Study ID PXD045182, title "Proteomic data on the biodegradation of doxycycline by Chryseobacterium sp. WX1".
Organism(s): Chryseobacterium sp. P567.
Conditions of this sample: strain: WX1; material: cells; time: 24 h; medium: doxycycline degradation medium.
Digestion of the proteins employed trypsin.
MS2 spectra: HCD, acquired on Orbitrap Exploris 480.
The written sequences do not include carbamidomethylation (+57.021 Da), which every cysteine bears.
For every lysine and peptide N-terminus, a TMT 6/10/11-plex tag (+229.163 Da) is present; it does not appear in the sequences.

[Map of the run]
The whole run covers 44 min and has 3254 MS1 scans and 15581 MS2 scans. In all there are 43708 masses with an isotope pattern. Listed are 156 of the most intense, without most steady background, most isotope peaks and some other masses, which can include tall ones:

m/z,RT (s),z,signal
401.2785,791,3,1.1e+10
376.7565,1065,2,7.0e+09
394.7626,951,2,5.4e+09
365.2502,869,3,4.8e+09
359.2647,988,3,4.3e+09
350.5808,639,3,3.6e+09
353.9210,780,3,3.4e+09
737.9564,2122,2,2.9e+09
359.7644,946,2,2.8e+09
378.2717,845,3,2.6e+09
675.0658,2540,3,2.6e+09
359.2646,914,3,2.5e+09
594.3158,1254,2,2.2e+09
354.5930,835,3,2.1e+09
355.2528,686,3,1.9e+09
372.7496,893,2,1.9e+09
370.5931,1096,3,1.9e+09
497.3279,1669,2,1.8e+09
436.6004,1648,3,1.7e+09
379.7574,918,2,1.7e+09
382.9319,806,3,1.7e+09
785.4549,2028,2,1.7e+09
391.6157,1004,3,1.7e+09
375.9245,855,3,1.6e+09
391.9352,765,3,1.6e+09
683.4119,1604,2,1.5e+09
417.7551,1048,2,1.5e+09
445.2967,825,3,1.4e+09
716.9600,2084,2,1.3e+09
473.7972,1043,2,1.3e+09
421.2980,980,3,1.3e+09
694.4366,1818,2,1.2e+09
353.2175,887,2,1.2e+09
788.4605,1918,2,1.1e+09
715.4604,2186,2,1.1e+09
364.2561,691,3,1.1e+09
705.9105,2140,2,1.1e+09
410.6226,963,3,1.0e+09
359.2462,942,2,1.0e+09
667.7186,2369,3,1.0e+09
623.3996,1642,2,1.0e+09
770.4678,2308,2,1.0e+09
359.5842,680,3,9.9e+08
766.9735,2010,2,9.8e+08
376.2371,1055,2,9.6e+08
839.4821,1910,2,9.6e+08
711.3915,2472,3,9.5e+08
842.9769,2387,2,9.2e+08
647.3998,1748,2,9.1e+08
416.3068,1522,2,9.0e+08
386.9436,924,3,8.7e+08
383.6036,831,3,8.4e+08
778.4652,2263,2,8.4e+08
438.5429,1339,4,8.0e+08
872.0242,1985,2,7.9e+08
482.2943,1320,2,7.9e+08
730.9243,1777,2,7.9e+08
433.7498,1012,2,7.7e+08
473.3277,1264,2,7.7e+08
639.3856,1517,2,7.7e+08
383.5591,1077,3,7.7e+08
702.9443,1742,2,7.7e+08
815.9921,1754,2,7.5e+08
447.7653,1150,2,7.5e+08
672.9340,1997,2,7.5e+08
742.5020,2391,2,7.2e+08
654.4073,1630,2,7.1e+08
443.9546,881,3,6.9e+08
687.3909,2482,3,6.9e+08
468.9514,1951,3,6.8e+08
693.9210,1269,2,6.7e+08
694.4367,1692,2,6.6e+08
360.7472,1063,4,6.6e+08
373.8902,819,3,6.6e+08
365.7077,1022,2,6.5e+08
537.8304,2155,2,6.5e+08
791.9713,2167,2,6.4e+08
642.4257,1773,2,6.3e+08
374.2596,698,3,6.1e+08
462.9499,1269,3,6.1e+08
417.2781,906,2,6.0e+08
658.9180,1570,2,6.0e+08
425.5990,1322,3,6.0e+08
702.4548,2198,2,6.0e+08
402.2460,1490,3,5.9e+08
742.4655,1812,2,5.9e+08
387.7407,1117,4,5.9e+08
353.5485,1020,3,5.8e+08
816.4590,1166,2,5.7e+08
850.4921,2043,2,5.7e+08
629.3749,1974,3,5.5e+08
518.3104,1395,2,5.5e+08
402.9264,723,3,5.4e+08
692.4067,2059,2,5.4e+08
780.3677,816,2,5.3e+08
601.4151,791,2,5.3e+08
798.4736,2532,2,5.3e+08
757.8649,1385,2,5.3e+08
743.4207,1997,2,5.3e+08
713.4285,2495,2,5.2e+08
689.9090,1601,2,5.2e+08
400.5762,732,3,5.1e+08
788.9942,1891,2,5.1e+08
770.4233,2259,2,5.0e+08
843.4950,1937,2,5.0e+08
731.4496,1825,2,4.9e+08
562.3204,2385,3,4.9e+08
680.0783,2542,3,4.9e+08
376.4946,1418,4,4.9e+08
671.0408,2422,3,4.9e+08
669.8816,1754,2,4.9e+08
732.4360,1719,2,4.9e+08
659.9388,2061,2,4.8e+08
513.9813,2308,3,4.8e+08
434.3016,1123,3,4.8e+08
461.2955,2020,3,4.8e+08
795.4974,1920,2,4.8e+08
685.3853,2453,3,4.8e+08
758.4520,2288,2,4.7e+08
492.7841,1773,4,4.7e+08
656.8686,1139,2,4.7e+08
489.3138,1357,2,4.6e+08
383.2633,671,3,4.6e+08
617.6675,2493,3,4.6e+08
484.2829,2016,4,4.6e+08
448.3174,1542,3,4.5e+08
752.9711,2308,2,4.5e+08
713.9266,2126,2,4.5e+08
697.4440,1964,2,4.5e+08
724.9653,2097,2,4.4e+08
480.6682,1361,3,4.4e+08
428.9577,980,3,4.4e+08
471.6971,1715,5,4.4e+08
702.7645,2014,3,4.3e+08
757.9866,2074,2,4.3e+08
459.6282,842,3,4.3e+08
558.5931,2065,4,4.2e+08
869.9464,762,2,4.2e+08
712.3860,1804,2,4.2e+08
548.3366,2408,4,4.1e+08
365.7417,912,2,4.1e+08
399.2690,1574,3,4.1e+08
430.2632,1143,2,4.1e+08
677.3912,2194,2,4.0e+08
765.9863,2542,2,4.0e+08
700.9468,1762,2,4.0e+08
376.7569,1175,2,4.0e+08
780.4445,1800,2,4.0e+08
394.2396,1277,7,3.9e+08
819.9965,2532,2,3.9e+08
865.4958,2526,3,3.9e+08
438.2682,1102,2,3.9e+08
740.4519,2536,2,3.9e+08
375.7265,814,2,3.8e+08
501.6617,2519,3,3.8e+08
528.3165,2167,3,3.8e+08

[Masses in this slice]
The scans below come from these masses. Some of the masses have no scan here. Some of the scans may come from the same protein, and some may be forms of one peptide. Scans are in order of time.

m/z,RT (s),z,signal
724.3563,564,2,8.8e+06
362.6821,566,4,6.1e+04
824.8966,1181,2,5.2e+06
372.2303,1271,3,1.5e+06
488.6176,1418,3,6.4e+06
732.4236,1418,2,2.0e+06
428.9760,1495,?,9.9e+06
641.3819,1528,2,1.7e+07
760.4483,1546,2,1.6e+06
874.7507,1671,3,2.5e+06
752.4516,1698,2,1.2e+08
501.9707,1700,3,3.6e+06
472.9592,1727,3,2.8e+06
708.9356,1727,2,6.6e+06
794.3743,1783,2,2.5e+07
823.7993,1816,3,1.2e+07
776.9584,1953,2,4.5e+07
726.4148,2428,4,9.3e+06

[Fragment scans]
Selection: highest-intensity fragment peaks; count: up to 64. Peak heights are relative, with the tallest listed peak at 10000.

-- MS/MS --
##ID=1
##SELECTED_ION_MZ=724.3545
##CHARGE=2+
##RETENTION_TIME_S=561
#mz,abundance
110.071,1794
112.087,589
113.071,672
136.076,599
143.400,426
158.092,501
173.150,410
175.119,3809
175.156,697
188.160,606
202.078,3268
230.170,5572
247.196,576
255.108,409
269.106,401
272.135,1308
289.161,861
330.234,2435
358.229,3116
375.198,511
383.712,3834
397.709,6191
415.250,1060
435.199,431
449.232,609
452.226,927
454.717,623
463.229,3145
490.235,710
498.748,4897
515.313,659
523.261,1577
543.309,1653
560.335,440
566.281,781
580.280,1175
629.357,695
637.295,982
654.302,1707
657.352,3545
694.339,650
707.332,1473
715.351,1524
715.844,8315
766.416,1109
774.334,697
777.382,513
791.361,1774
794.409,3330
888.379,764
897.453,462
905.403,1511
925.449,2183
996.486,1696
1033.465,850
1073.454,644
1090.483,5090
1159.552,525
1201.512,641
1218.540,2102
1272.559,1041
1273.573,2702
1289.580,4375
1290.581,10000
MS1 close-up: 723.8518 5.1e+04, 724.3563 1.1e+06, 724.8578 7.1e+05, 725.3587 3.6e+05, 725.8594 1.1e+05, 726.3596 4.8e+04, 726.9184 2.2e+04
ID: QGQNHMAYNR - near certain, 99%
Source protein: 4Fe-4S dicluster domain-containing protein (EU348_18225, A0A411DRM4, Chryseobacterium indologenes)
Assignments: H immonium (110.071), R-NH3 immonium (112.087), Y immonium (136.076), y1-NH3 (158.092), y1 (175.119), tag ion (230.170), int. HM (269.106), y2-NH3 (272.135), y2 (289.161), a1 (330.234), b1 (358.229), b5^2 (397.709), b2 (415.250), y3-NH3 (435.199), y3 (452.226), b6-NH3^2 (454.717), b6^2 (463.229), b7-NH3^2 (490.235), b7^2 (498.748), a3 (515.313), y4 (523.261), b3 (543.309), b8^2 (580.280), a4 (629.357), b9^2 (637.295), y5 (654.302), b4 (657.352), parent-H2O^2 (715.351), parent-NH3^2 (715.844), a5 (766.416), y6-NH3 (774.334), b5-NH3 (777.382), y6 (791.361), b5 (794.409), y7-NH3 (888.379), a6 (897.453), y7 (905.403), b6 (925.449), b7 (996.486), y8 (1033.465), y9-NH3 (1073.454), y9 (1090.483), b8 (1159.552)

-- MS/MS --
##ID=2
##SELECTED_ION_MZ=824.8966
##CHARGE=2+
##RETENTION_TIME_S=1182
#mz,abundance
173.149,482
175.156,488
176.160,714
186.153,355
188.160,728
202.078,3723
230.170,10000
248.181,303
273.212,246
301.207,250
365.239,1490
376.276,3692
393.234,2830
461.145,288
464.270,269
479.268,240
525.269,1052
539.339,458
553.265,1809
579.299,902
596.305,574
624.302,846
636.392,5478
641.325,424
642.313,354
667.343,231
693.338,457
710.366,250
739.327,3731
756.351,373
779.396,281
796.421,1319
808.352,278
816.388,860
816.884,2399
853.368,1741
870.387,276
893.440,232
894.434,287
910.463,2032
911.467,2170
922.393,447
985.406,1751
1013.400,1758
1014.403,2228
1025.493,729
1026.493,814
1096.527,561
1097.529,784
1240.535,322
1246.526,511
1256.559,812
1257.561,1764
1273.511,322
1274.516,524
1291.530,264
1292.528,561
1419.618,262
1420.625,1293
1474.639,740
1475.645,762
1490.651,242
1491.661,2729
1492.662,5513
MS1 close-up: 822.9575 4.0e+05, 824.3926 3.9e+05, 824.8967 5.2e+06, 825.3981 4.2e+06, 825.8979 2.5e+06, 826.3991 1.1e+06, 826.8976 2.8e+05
ID: YCAN[+0.9840]NCPYK - near certain, 99%
Source protein: 4Fe-4S dicluster domain-containing protein (EU348_18225, A0A411DRM4, Chryseobacterium indologenes)
Assignments: tag ion (230.170), a1 (365.239), y1 (376.276), b1 (393.234), int. CAN[+0.9840]N (461.145), a2 (525.269), y2 (539.339), b2 (553.265), a3 (596.305), b3 (624.302), y3 (636.392), b4 (739.327), y4-NH3 (779.396), y4 (796.421), parent-NH3^2 (816.388), b5 (853.368), y5-NH3 (893.440), y5 (910.463), y5 13C (911.467), a6 (985.406), b6 (1013.400), b6 13C (1014.403), y6 (1025.493), y6 13C (1026.493), y7 (1096.527), y8 (1256.559), b8 (1273.511)

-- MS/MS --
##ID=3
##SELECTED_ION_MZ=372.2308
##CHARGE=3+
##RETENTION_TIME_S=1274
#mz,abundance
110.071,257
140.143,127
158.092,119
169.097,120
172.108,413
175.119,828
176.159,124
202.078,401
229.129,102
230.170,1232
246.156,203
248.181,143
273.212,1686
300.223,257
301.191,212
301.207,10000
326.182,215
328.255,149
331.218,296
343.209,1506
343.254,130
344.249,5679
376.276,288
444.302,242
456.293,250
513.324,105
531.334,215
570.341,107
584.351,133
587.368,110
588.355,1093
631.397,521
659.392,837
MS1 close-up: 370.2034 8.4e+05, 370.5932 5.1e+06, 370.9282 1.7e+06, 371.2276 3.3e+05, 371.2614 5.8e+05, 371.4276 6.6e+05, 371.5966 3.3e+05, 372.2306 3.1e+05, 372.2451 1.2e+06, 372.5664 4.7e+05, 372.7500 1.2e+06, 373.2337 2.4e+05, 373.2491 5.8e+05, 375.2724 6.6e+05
ID: TISGALPAR - near certain, 99%
Source protein: 4Fe-4S dicluster domain-containing protein (EU348_18225, A0A411DRM4, Chryseobacterium indologenes)
Assignments: y1-NH3 (158.092), y3^2 (172.108), y1 (175.119), y2-NH3 (229.129), tag ion (230.170), y2 (246.156), y3-NH3 (326.182), b1 (331.218), y3 (343.209), b2 (444.302), y4 (456.293), b3-H2O (513.324), b3 (531.334), b4-H2O (570.341), y6 (584.351), b4 (588.355), a5 (631.397), b5 (659.392)

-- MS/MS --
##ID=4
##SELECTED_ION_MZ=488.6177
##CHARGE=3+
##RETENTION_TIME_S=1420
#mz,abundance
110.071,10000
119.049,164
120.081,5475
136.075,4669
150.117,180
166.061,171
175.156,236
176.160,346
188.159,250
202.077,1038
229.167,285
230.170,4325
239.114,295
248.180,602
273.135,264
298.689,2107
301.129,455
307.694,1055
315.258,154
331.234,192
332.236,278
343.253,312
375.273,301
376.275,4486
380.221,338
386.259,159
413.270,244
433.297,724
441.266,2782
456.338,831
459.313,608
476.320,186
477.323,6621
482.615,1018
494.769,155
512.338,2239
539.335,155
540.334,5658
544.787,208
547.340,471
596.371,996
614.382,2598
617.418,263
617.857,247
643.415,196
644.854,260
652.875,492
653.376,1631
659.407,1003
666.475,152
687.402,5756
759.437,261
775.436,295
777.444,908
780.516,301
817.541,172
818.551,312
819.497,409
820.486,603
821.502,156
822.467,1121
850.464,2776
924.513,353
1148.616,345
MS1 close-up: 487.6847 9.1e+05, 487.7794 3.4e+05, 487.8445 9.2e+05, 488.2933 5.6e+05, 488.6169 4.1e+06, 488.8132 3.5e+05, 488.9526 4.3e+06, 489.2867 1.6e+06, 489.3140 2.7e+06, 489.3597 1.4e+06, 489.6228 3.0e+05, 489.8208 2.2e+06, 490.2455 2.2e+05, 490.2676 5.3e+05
ID: PNVFYHTK - near certain, 99%
Source protein: 4Fe-4S dicluster domain-containing protein (EU348_18225, A0A411DRM4, Chryseobacterium indologenes)
Assignments: H immonium (110.071), F immonium (120.081), Y immonium (136.075), tag ion (230.170), int. HT (239.114), int. YH-CO (273.135), y3-H2O^2 (298.689), int. YH (301.129), y3^2 (307.694), y1 (376.275), y4-H2O^2 (380.221), a2 (413.270), b2 (441.266), y2-H2O (459.313), y2 (477.323), parent-H2O^3 (482.615), a3 (512.338), b3 (540.334), b7^2 (544.787), y3-H2O (596.371), y3 (614.382), a4 (659.407), b4 (687.402), y4-H2O (759.437), y4 (777.444), a5 (822.467), b5 (850.464), y5 (924.513)

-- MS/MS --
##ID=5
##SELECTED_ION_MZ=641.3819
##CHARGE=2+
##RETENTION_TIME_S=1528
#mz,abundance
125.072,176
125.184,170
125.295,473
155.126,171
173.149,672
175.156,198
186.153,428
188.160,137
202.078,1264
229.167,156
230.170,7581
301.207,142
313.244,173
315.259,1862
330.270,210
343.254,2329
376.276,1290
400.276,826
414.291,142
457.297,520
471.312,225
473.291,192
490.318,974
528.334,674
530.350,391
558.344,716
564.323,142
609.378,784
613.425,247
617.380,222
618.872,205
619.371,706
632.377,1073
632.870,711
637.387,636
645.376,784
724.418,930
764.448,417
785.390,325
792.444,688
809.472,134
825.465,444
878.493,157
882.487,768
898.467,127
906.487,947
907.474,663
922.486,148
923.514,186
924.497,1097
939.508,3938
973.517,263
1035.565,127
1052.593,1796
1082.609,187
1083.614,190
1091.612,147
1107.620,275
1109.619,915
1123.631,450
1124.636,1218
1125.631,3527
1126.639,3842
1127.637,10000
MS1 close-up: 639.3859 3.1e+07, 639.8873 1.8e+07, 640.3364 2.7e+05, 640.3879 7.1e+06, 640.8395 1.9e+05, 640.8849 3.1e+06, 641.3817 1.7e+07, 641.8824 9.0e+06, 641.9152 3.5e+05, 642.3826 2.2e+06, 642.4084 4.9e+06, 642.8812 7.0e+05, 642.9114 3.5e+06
ID: LGGTSFNK - near certain, 99%
Source protein: 4Fe-4S dicluster domain-containing protein (EU348_18225, A0A411DRM4, Chryseobacterium indologenes)
Assignments: tag ion (230.170), a1 (315.259), b1 (343.254), y1 (376.276), b2 (400.276), b3 (457.297), y2-NH3 (473.291), y2 (490.318), a4 (530.350), b4 (558.344), a5 (617.380), parent-H2O^2 (632.377), parent-NH3^2 (632.870), y3 (637.387), b5 (645.376), y4 (724.418), a6 (764.448), b6 (792.444), y5 (825.465), a7 (878.493), y6 (882.487), b7 (906.487), y7-NH3 (922.486), y7 (939.508)

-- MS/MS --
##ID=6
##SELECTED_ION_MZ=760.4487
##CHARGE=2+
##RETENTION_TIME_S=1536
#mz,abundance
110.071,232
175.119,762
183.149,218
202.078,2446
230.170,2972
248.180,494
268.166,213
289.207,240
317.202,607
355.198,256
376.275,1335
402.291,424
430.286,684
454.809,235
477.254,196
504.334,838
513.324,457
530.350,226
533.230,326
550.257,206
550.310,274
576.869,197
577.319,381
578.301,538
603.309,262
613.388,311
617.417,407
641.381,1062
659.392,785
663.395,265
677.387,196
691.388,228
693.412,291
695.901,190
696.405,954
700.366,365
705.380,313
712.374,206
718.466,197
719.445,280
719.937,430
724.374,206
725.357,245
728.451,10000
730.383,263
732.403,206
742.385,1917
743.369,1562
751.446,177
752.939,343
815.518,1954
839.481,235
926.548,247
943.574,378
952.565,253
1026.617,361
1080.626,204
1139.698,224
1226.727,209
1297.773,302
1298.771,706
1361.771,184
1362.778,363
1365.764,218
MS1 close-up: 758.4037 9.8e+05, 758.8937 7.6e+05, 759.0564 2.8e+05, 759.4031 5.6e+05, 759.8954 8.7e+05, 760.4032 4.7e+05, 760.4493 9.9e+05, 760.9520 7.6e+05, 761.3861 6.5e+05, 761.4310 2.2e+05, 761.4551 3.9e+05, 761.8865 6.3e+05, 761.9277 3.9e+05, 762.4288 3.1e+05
ID: SLM[+15.9949]QPTIQK - near certain, 99%
Source protein: 4Fe-4S dicluster domain-containing protein (EU348_18225, A0A411DRM4, Chryseobacterium indologenes)
Assignments: tag ion (230.170), a1 (289.207), b1 (317.202), y1 (376.275), a2 (402.291), b2 (430.286), y2 (504.334), b3-CH4SO (513.324), b3 (577.319), y3 (617.417), b4-CH4SO (641.381), a4 (677.387), b4 (705.380), y4 (718.466), parent-CH4SO^2 (728.451), parent-H2O^2 (751.446), y5 (815.518), b6-CH4SO (839.481), y6-NH3 (926.548), y6 (943.574), b7-CH4SO (952.565), y7-CH4SO (1026.617), b8-CH4SO (1080.626), y8-CH4SO (1139.698)

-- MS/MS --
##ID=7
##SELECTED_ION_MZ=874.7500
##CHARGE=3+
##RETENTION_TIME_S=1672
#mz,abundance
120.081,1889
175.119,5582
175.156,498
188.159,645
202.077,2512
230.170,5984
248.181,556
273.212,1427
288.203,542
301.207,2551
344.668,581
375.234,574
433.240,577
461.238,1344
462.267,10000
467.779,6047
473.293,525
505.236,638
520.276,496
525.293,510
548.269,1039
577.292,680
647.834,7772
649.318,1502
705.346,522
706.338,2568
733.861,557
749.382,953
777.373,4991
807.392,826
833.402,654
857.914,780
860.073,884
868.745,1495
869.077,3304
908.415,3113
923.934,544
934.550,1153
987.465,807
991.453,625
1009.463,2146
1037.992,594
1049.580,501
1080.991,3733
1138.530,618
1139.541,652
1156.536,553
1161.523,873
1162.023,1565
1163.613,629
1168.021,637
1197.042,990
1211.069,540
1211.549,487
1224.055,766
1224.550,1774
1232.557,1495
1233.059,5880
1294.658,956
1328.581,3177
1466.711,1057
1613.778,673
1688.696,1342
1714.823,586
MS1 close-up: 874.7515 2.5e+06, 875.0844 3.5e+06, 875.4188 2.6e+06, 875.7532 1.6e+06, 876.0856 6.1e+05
ID: ACSTGAMTFGDMNDKDSSIR - near certain, 99%
Source protein: 4Fe-4S dicluster domain-containing protein (EU348_18225, A0A411DRM4, Chryseobacterium indologenes)
Assignments: F immonium (120.081), y1 (175.119), tag ion (230.170), a1 (273.212), y2 (288.203), b1 (301.207), y3 (375.234), a2 (433.240), b2 (461.238), y4 (462.267), y6^2 (467.779), int. DK (473.293), a3 (520.276), y7^2 (525.293), b3 (548.269), y5 (577.292), y9^2 (647.834), b4 (649.318), y10^2 (705.346), b5 (706.338), y11^2 (733.861), a6 (749.382), b6 (777.373), y12^2 (807.392), y13^2 (857.914), parent-H2O^3 (868.745), parent-NH3^3 (869.077), b7 (908.415), y6 (934.550), y16^2 (987.465), b8-H2O (991.453), b8 (1009.463), y17^2 (1037.992), y7 (1049.580), b16^2 (1080.991), b9-H2O (1138.530), b9-H2O 13C (1139.541), b9 (1156.536), y19^2 (1161.523), y19^2 13C (1162.023), y8 (1163.613), b18^2 (1168.021), y9 (1294.658), b11 (1328.581), y11 (1466.711), y12 (1613.778), b14 (1688.696), y13 (1714.823)

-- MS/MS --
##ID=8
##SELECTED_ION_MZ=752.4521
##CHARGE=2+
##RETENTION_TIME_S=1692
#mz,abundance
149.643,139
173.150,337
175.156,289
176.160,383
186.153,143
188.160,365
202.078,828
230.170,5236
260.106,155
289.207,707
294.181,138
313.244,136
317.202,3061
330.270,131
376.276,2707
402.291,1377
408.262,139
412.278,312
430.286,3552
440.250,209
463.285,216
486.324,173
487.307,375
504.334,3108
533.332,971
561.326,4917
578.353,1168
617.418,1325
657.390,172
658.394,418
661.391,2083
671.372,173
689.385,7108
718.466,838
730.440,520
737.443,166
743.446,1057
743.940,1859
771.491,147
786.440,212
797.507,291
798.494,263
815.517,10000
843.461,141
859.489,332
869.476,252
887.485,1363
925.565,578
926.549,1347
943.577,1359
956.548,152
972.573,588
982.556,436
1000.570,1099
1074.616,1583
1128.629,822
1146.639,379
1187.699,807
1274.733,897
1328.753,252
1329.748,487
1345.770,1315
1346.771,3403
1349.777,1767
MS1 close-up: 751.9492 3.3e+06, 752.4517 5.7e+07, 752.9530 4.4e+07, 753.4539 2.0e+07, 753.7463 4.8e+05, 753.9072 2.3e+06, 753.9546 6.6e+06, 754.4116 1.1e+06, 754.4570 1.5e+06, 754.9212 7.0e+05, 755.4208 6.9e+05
Relative to scan 6, the neutral mass is about 15.99 Da lighter. Recurring here: that scan's b1, b2, y1, y2, y3, y4, y5 and y6. Moved by the same mass: that scan's b3 to 561.326, b4 to 689.385.
ID: SLMQPTIQK - near certain, 99%
Source protein: 4Fe-4S dicluster domain-containing protein (EU348_18225, A0A411DRM4, Chryseobacterium indologenes)
Assignments: tag ion (230.170), int. MQ (260.106), a1 (289.207), b1 (317.202), y1 (376.276), a2 (402.291), y5^2 (408.262), b2-H2O (412.278), b2 (430.286), int. QPTI (440.250), y6-H2O^2 (463.285), y2-H2O (486.324), y2-NH3 (487.307), y2 (504.334), a3 (533.332), b3 (561.326), y3 (617.418), a4 (661.391), b4-H2O (671.372), b4 (689.385), y4 (718.466), parent-H2O^2 (743.446), parent-NH3^2 (743.940), b5 (786.440), y5-H2O (797.507), y5-NH3 (798.494), y5 (815.517), a6 (859.489), b6-H2O (869.476), b6 (887.485), y6-H2O (925.565), y6-NH3 (926.549), y6 (943.577), a7 (972.573), b7-H2O (982.556), b7 (1000.570), y7 (1074.616), b8 (1128.629), y8 (1187.699)

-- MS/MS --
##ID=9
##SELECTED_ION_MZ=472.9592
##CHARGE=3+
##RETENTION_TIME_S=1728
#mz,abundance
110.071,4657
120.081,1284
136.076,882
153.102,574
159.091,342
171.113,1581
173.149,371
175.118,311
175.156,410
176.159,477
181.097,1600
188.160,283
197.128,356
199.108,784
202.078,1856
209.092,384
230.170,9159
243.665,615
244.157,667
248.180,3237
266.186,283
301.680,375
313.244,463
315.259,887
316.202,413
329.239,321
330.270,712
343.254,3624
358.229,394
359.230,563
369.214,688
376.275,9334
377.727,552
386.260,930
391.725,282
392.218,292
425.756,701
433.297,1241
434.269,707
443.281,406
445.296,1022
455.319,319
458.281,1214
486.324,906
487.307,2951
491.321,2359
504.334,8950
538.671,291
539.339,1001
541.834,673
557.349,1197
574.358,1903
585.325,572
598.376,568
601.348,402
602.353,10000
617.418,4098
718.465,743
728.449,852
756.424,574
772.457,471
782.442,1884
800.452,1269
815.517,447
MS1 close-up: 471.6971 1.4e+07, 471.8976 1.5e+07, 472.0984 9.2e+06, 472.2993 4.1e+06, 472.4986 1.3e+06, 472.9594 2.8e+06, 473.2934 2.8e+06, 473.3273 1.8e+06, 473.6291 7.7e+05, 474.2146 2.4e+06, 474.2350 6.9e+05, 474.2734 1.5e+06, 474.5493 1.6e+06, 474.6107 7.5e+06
Relative to scan 8, the neutral mass is about 87.03 Da lighter. Shared peaks include that scan's y1, y2, y3, y4 and y5. Shifted by that mass: that scan's b2 to 343.254 (b1 here), b4 to 602.353 (b3 here), b6 to 800.452 (b5 here).
ID: LMQPTIQK - near certain, 99%
Source protein: 4Fe-4S dicluster domain-containing protein (EU348_18225, A0A411DRM4, Chryseobacterium indologenes)
Assignments: int. PT-CO (171.113), int. PT-H2O (181.097), int. PT (199.108), tag ion (230.170), y2-NH3^2 (244.157), a1 (315.259), b1 (343.254), y1 (376.275), y2-H2O (486.324), y2-NH3 (487.307), y2 (504.334), a3 (574.358), b3-NH3 (585.325), b3 (602.353), y3 (617.418), y4 (718.465), a5 (772.457), b5-H2O (782.442), b5 (800.452), y5 (815.517)

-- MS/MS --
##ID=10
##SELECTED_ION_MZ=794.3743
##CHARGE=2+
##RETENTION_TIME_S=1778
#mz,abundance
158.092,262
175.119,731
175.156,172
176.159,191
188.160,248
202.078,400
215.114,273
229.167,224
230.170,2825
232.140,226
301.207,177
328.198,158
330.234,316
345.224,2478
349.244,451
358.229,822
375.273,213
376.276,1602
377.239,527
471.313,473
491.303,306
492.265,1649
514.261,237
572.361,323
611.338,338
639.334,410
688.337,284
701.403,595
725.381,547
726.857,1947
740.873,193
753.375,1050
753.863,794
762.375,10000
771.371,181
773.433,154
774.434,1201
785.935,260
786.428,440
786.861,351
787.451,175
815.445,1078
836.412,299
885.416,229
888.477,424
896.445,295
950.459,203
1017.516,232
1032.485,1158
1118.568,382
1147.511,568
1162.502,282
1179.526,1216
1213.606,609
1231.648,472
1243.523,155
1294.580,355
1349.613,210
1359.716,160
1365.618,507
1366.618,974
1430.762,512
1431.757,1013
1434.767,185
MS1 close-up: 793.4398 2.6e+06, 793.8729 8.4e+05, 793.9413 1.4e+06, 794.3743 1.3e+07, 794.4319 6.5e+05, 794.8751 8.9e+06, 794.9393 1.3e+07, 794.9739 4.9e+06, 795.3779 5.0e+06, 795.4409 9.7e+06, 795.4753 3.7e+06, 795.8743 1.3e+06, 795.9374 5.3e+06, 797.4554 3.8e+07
ID: FDFNM[+15.9949]NNDLGR - near certain, 99%
Source protein: 4Fe-4S dicluster domain-containing protein (EU348_18225, A0A411DRM4, Chryseobacterium indologenes)
Assignments: y1-NH3 (158.092), y1 (175.119), y2-NH3 (215.114), tag ion (230.170), y2 (232.140), y3-NH3 (328.198), y3 (345.224), a1 (349.244), b1 (377.239), b2 (492.265), a3 (611.338), b3 (639.334), y6 (688.337), a4 (725.381), b4 (753.375), parent-CH4SO^2 (762.375), y7-CH4SO (771.371), b5-CH4SO (836.412), y8-CH4SO (885.416), b6-CH4SO (950.459), y9-CH4SO (1032.485), y10-CH4SO (1147.511), b8-CH4SO (1179.526), b8 (1243.523)

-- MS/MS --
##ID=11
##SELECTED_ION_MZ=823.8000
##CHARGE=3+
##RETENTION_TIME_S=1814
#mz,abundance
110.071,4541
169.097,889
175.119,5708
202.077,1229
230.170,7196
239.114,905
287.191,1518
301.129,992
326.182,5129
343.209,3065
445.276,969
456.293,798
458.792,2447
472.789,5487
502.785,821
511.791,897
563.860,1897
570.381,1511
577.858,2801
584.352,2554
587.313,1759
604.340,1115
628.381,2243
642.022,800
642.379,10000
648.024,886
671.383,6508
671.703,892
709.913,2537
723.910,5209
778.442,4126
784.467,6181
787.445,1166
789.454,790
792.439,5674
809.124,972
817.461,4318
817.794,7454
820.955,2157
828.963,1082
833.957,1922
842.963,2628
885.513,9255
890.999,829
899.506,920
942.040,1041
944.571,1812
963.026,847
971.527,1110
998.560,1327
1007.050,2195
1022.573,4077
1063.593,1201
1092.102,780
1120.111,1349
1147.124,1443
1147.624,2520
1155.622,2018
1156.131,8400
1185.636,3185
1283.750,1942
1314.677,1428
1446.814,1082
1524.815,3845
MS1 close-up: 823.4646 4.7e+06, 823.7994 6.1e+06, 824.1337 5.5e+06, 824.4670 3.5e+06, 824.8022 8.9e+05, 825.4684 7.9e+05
ID: GWNKPLEYHTISGALPAR with an M+1 precursor - near certain, 99%
Source protein: 4Fe-4S dicluster domain-containing protein (EU348_18225, A0A411DRM4, Chryseobacterium indologenes)
Assignments: H immonium (110.071), int. PA (169.097), y1 (175.119), tag ion (230.170), int. HT (239.114), b1 (287.191), int. WN (301.129), y3-NH3 (326.182), y3 (343.209), a2 (445.276), y4 (456.293), b4^2 (472.789), y10-H2O^2 (502.785), y10^2 (511.791), b6^2 (577.858), y6 (584.352), b3 (587.313), b7^2 (642.379), y7 (671.383), b8^2 (723.910), y8 (784.467), b9^2 (792.439), parent-H2O^3 (817.461), parent-NH3^3 (817.794), b10-H2O^2 (833.957), b10^2 (842.963), y9 (885.513), b11-NH3^2 (890.999), b11^2 (899.506), b4 (944.571), b13-NH3^2 (963.026), b13^2 (971.527), y16^2 (998.560), b14^2 (1007.050), y10 (1022.573), b15^2 (1063.593), y11 (1185.636), b7 (1283.750), y12 (1314.677), b8 (1446.814), y14 (1524.815)

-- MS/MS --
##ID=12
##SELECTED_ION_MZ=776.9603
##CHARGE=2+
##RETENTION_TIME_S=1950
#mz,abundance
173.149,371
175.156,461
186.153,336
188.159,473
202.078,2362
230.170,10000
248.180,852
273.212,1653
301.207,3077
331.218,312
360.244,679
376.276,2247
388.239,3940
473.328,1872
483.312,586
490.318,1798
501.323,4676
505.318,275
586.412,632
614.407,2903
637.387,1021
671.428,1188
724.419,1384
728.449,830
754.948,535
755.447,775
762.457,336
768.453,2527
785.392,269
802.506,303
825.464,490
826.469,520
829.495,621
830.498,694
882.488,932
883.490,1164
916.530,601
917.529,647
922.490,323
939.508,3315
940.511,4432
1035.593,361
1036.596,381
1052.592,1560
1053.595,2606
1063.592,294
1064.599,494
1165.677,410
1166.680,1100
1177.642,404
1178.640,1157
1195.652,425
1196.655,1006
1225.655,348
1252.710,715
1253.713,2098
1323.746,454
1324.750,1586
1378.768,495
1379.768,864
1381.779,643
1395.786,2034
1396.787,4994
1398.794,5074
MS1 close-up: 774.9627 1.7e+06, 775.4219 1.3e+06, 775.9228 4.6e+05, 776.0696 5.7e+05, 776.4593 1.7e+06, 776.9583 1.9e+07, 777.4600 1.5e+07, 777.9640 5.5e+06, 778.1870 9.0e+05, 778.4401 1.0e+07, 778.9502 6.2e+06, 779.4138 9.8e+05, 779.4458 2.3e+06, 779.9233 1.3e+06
Compared with scan 5, this peptide measures about 271.16 Da heavier. The peaks in common include scan 5's y1, y2, y3, y4, y5, y6 and y7. Shifted by that mass: scan 5's b1 to 614.407 (b4 here), b2 to 671.428 (b5 here), b3 to 728.449 (b6 here), b4 to 829.495 (b7 here), b5 to 916.530 (b8 here).
ID: ASLLGGTSFNK - near certain, 99%
Source protein: 4Fe-4S dicluster domain-containing protein (EU348_18225, A0A411DRM4, Chryseobacterium indologenes)
Assignments: tag ion (230.170), a1 (273.212), b1 (301.207), a2 (360.244), y1 (376.276), b2 (388.239), a3 (473.328), b3-H2O (483.312), y2 (490.318), b3 (501.323), a4 (586.412), b4 (614.407), y3 (637.387), b5 (671.428), y4 (724.419), b6 (728.449), y5 (825.464), y5 13C (826.469), b7 (829.495), y6 (882.488), b8 (916.530), b8 13C (917.529), y7-NH3 (922.490), y7 (939.508), y8 (1052.592), b9 (1063.592), y9 (1165.677), b10 (1177.642), y10 (1252.710)

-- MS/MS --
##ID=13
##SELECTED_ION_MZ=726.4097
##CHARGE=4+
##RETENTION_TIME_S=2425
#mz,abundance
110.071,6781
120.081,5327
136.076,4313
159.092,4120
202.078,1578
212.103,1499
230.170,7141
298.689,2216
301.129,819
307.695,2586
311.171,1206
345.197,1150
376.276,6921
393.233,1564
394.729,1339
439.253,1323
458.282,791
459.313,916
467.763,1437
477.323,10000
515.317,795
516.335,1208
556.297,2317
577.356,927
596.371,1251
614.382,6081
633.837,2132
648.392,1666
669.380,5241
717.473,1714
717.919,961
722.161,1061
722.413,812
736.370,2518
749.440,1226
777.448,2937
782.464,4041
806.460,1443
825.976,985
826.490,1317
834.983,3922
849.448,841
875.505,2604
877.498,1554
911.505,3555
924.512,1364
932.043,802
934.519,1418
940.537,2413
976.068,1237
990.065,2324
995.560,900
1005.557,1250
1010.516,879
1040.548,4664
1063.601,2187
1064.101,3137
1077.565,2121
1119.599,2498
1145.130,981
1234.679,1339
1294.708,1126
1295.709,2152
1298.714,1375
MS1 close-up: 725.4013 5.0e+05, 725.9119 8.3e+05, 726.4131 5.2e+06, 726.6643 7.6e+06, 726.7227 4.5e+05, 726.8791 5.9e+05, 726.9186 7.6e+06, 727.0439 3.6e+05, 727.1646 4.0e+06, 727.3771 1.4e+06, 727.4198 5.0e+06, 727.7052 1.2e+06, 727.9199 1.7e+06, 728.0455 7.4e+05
Compared with scan 4, the neutral mass is about 1438.78 Da heavier. Recurring here: that scan's y1, y2, y3, y3^2, y4 and y5.
ID: YYLLEEIGTKPNVFYHTK - near certain, 99%
Source protein: 4Fe-4S dicluster domain-containing protein (EU348_18225, A0A411DRM4, Chryseobacterium indologenes)
Assignments: H immonium (110.071), F immonium (120.081), Y immonium (136.076), int. PN (212.103), tag ion (230.170), y3-H2O^2 (298.689), int. YH (301.129), y3^2 (307.695), int. PNV (311.171), y1 (376.276), b1 (393.233), y2-H2O (459.313), y2 (477.323), int. GTK (516.335), b2 (556.297), y3-H2O (596.371), y3 (614.382), b3 (669.380), parent-NH3^4 (722.161), parent-NH3^4 13C (722.413), y4 (777.448), b4 (782.464), b10-H2O^2 (825.976), b10^2 (834.983), y11^2 (875.505), b5 (911.505), y5 (924.512), y12^2 (932.043), b12^2 (940.537), b13^2 (990.065), b6 (1040.548), b14^2 (1063.601), b14^2 13C (1064.101), b15^2 (1145.130), y8 (1234.679)

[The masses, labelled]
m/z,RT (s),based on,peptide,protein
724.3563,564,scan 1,QGQNHMAYNR,4Fe-4S dicluster domain-containing protein (A0A411DRM4)
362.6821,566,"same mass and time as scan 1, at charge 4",QGQNHMAYNR,4Fe-4S dicluster domain-containing protein (A0A411DRM4)
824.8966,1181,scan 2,YCAN[+0.9840]NCPYK,4Fe-4S dicluster domain-containing protein (A0A411DRM4)
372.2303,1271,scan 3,TISGALPAR,4Fe-4S dicluster domain-containing protein (A0A411DRM4)
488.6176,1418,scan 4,PNVFYHTK,4Fe-4S dicluster domain-containing protein (A0A411DRM4)
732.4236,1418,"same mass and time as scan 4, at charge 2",PNVFYHTK,4Fe-4S dicluster domain-containing protein (A0A411DRM4)
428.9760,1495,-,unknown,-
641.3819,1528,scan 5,LGGTSFNK,4Fe-4S dicluster domain-containing protein (A0A411DRM4)
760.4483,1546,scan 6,SLM[+15.9949]QPTIQK,4Fe-4S dicluster domain-containing protein (A0A411DRM4)
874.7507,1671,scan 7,ACSTGAMTFGDMNDKDSSIR,4Fe-4S dicluster domain-containing protein (A0A411DRM4)
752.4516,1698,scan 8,SLMQPTIQK,4Fe-4S dicluster domain-containing protein (A0A411DRM4)
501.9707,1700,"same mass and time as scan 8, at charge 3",SLMQPTIQK,4Fe-4S dicluster domain-containing protein (A0A411DRM4)
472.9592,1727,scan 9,LMQPTIQK,4Fe-4S dicluster domain-containing protein (A0A411DRM4)
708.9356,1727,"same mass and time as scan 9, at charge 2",LMQPTIQK,4Fe-4S dicluster domain-containing protein (A0A411DRM4)
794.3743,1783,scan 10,FDFNM[+15.9949]NNDLGR,4Fe-4S dicluster domain-containing protein (A0A411DRM4)
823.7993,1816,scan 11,GWNKPLEYHTISGALPAR with an M+1 precursor,4Fe-4S dicluster domain-containing protein (A0A411DRM4)
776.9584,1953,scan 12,ASLLGGTSFNK,4Fe-4S dicluster domain-containing protein (A0A411DRM4)
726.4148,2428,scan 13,YYLLEEIGTKPNVFYHTK,4Fe-4S dicluster domain-containing protein (A0A411DRM4)

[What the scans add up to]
- Scans 1, 2, 3, 4, 5, 6, 7, 8, 9, 10, 11, 12 and 13: 12 peptides of 4Fe-4S dicluster domain-containing protein (EU348_18225, A0A411DRM4, Chryseobacterium indologenes). These scans cover residues 458-466, 500-510, 717-734, 869-878, 884-892, 907-917, 968-987 and 996-1013 of its 1020 residues.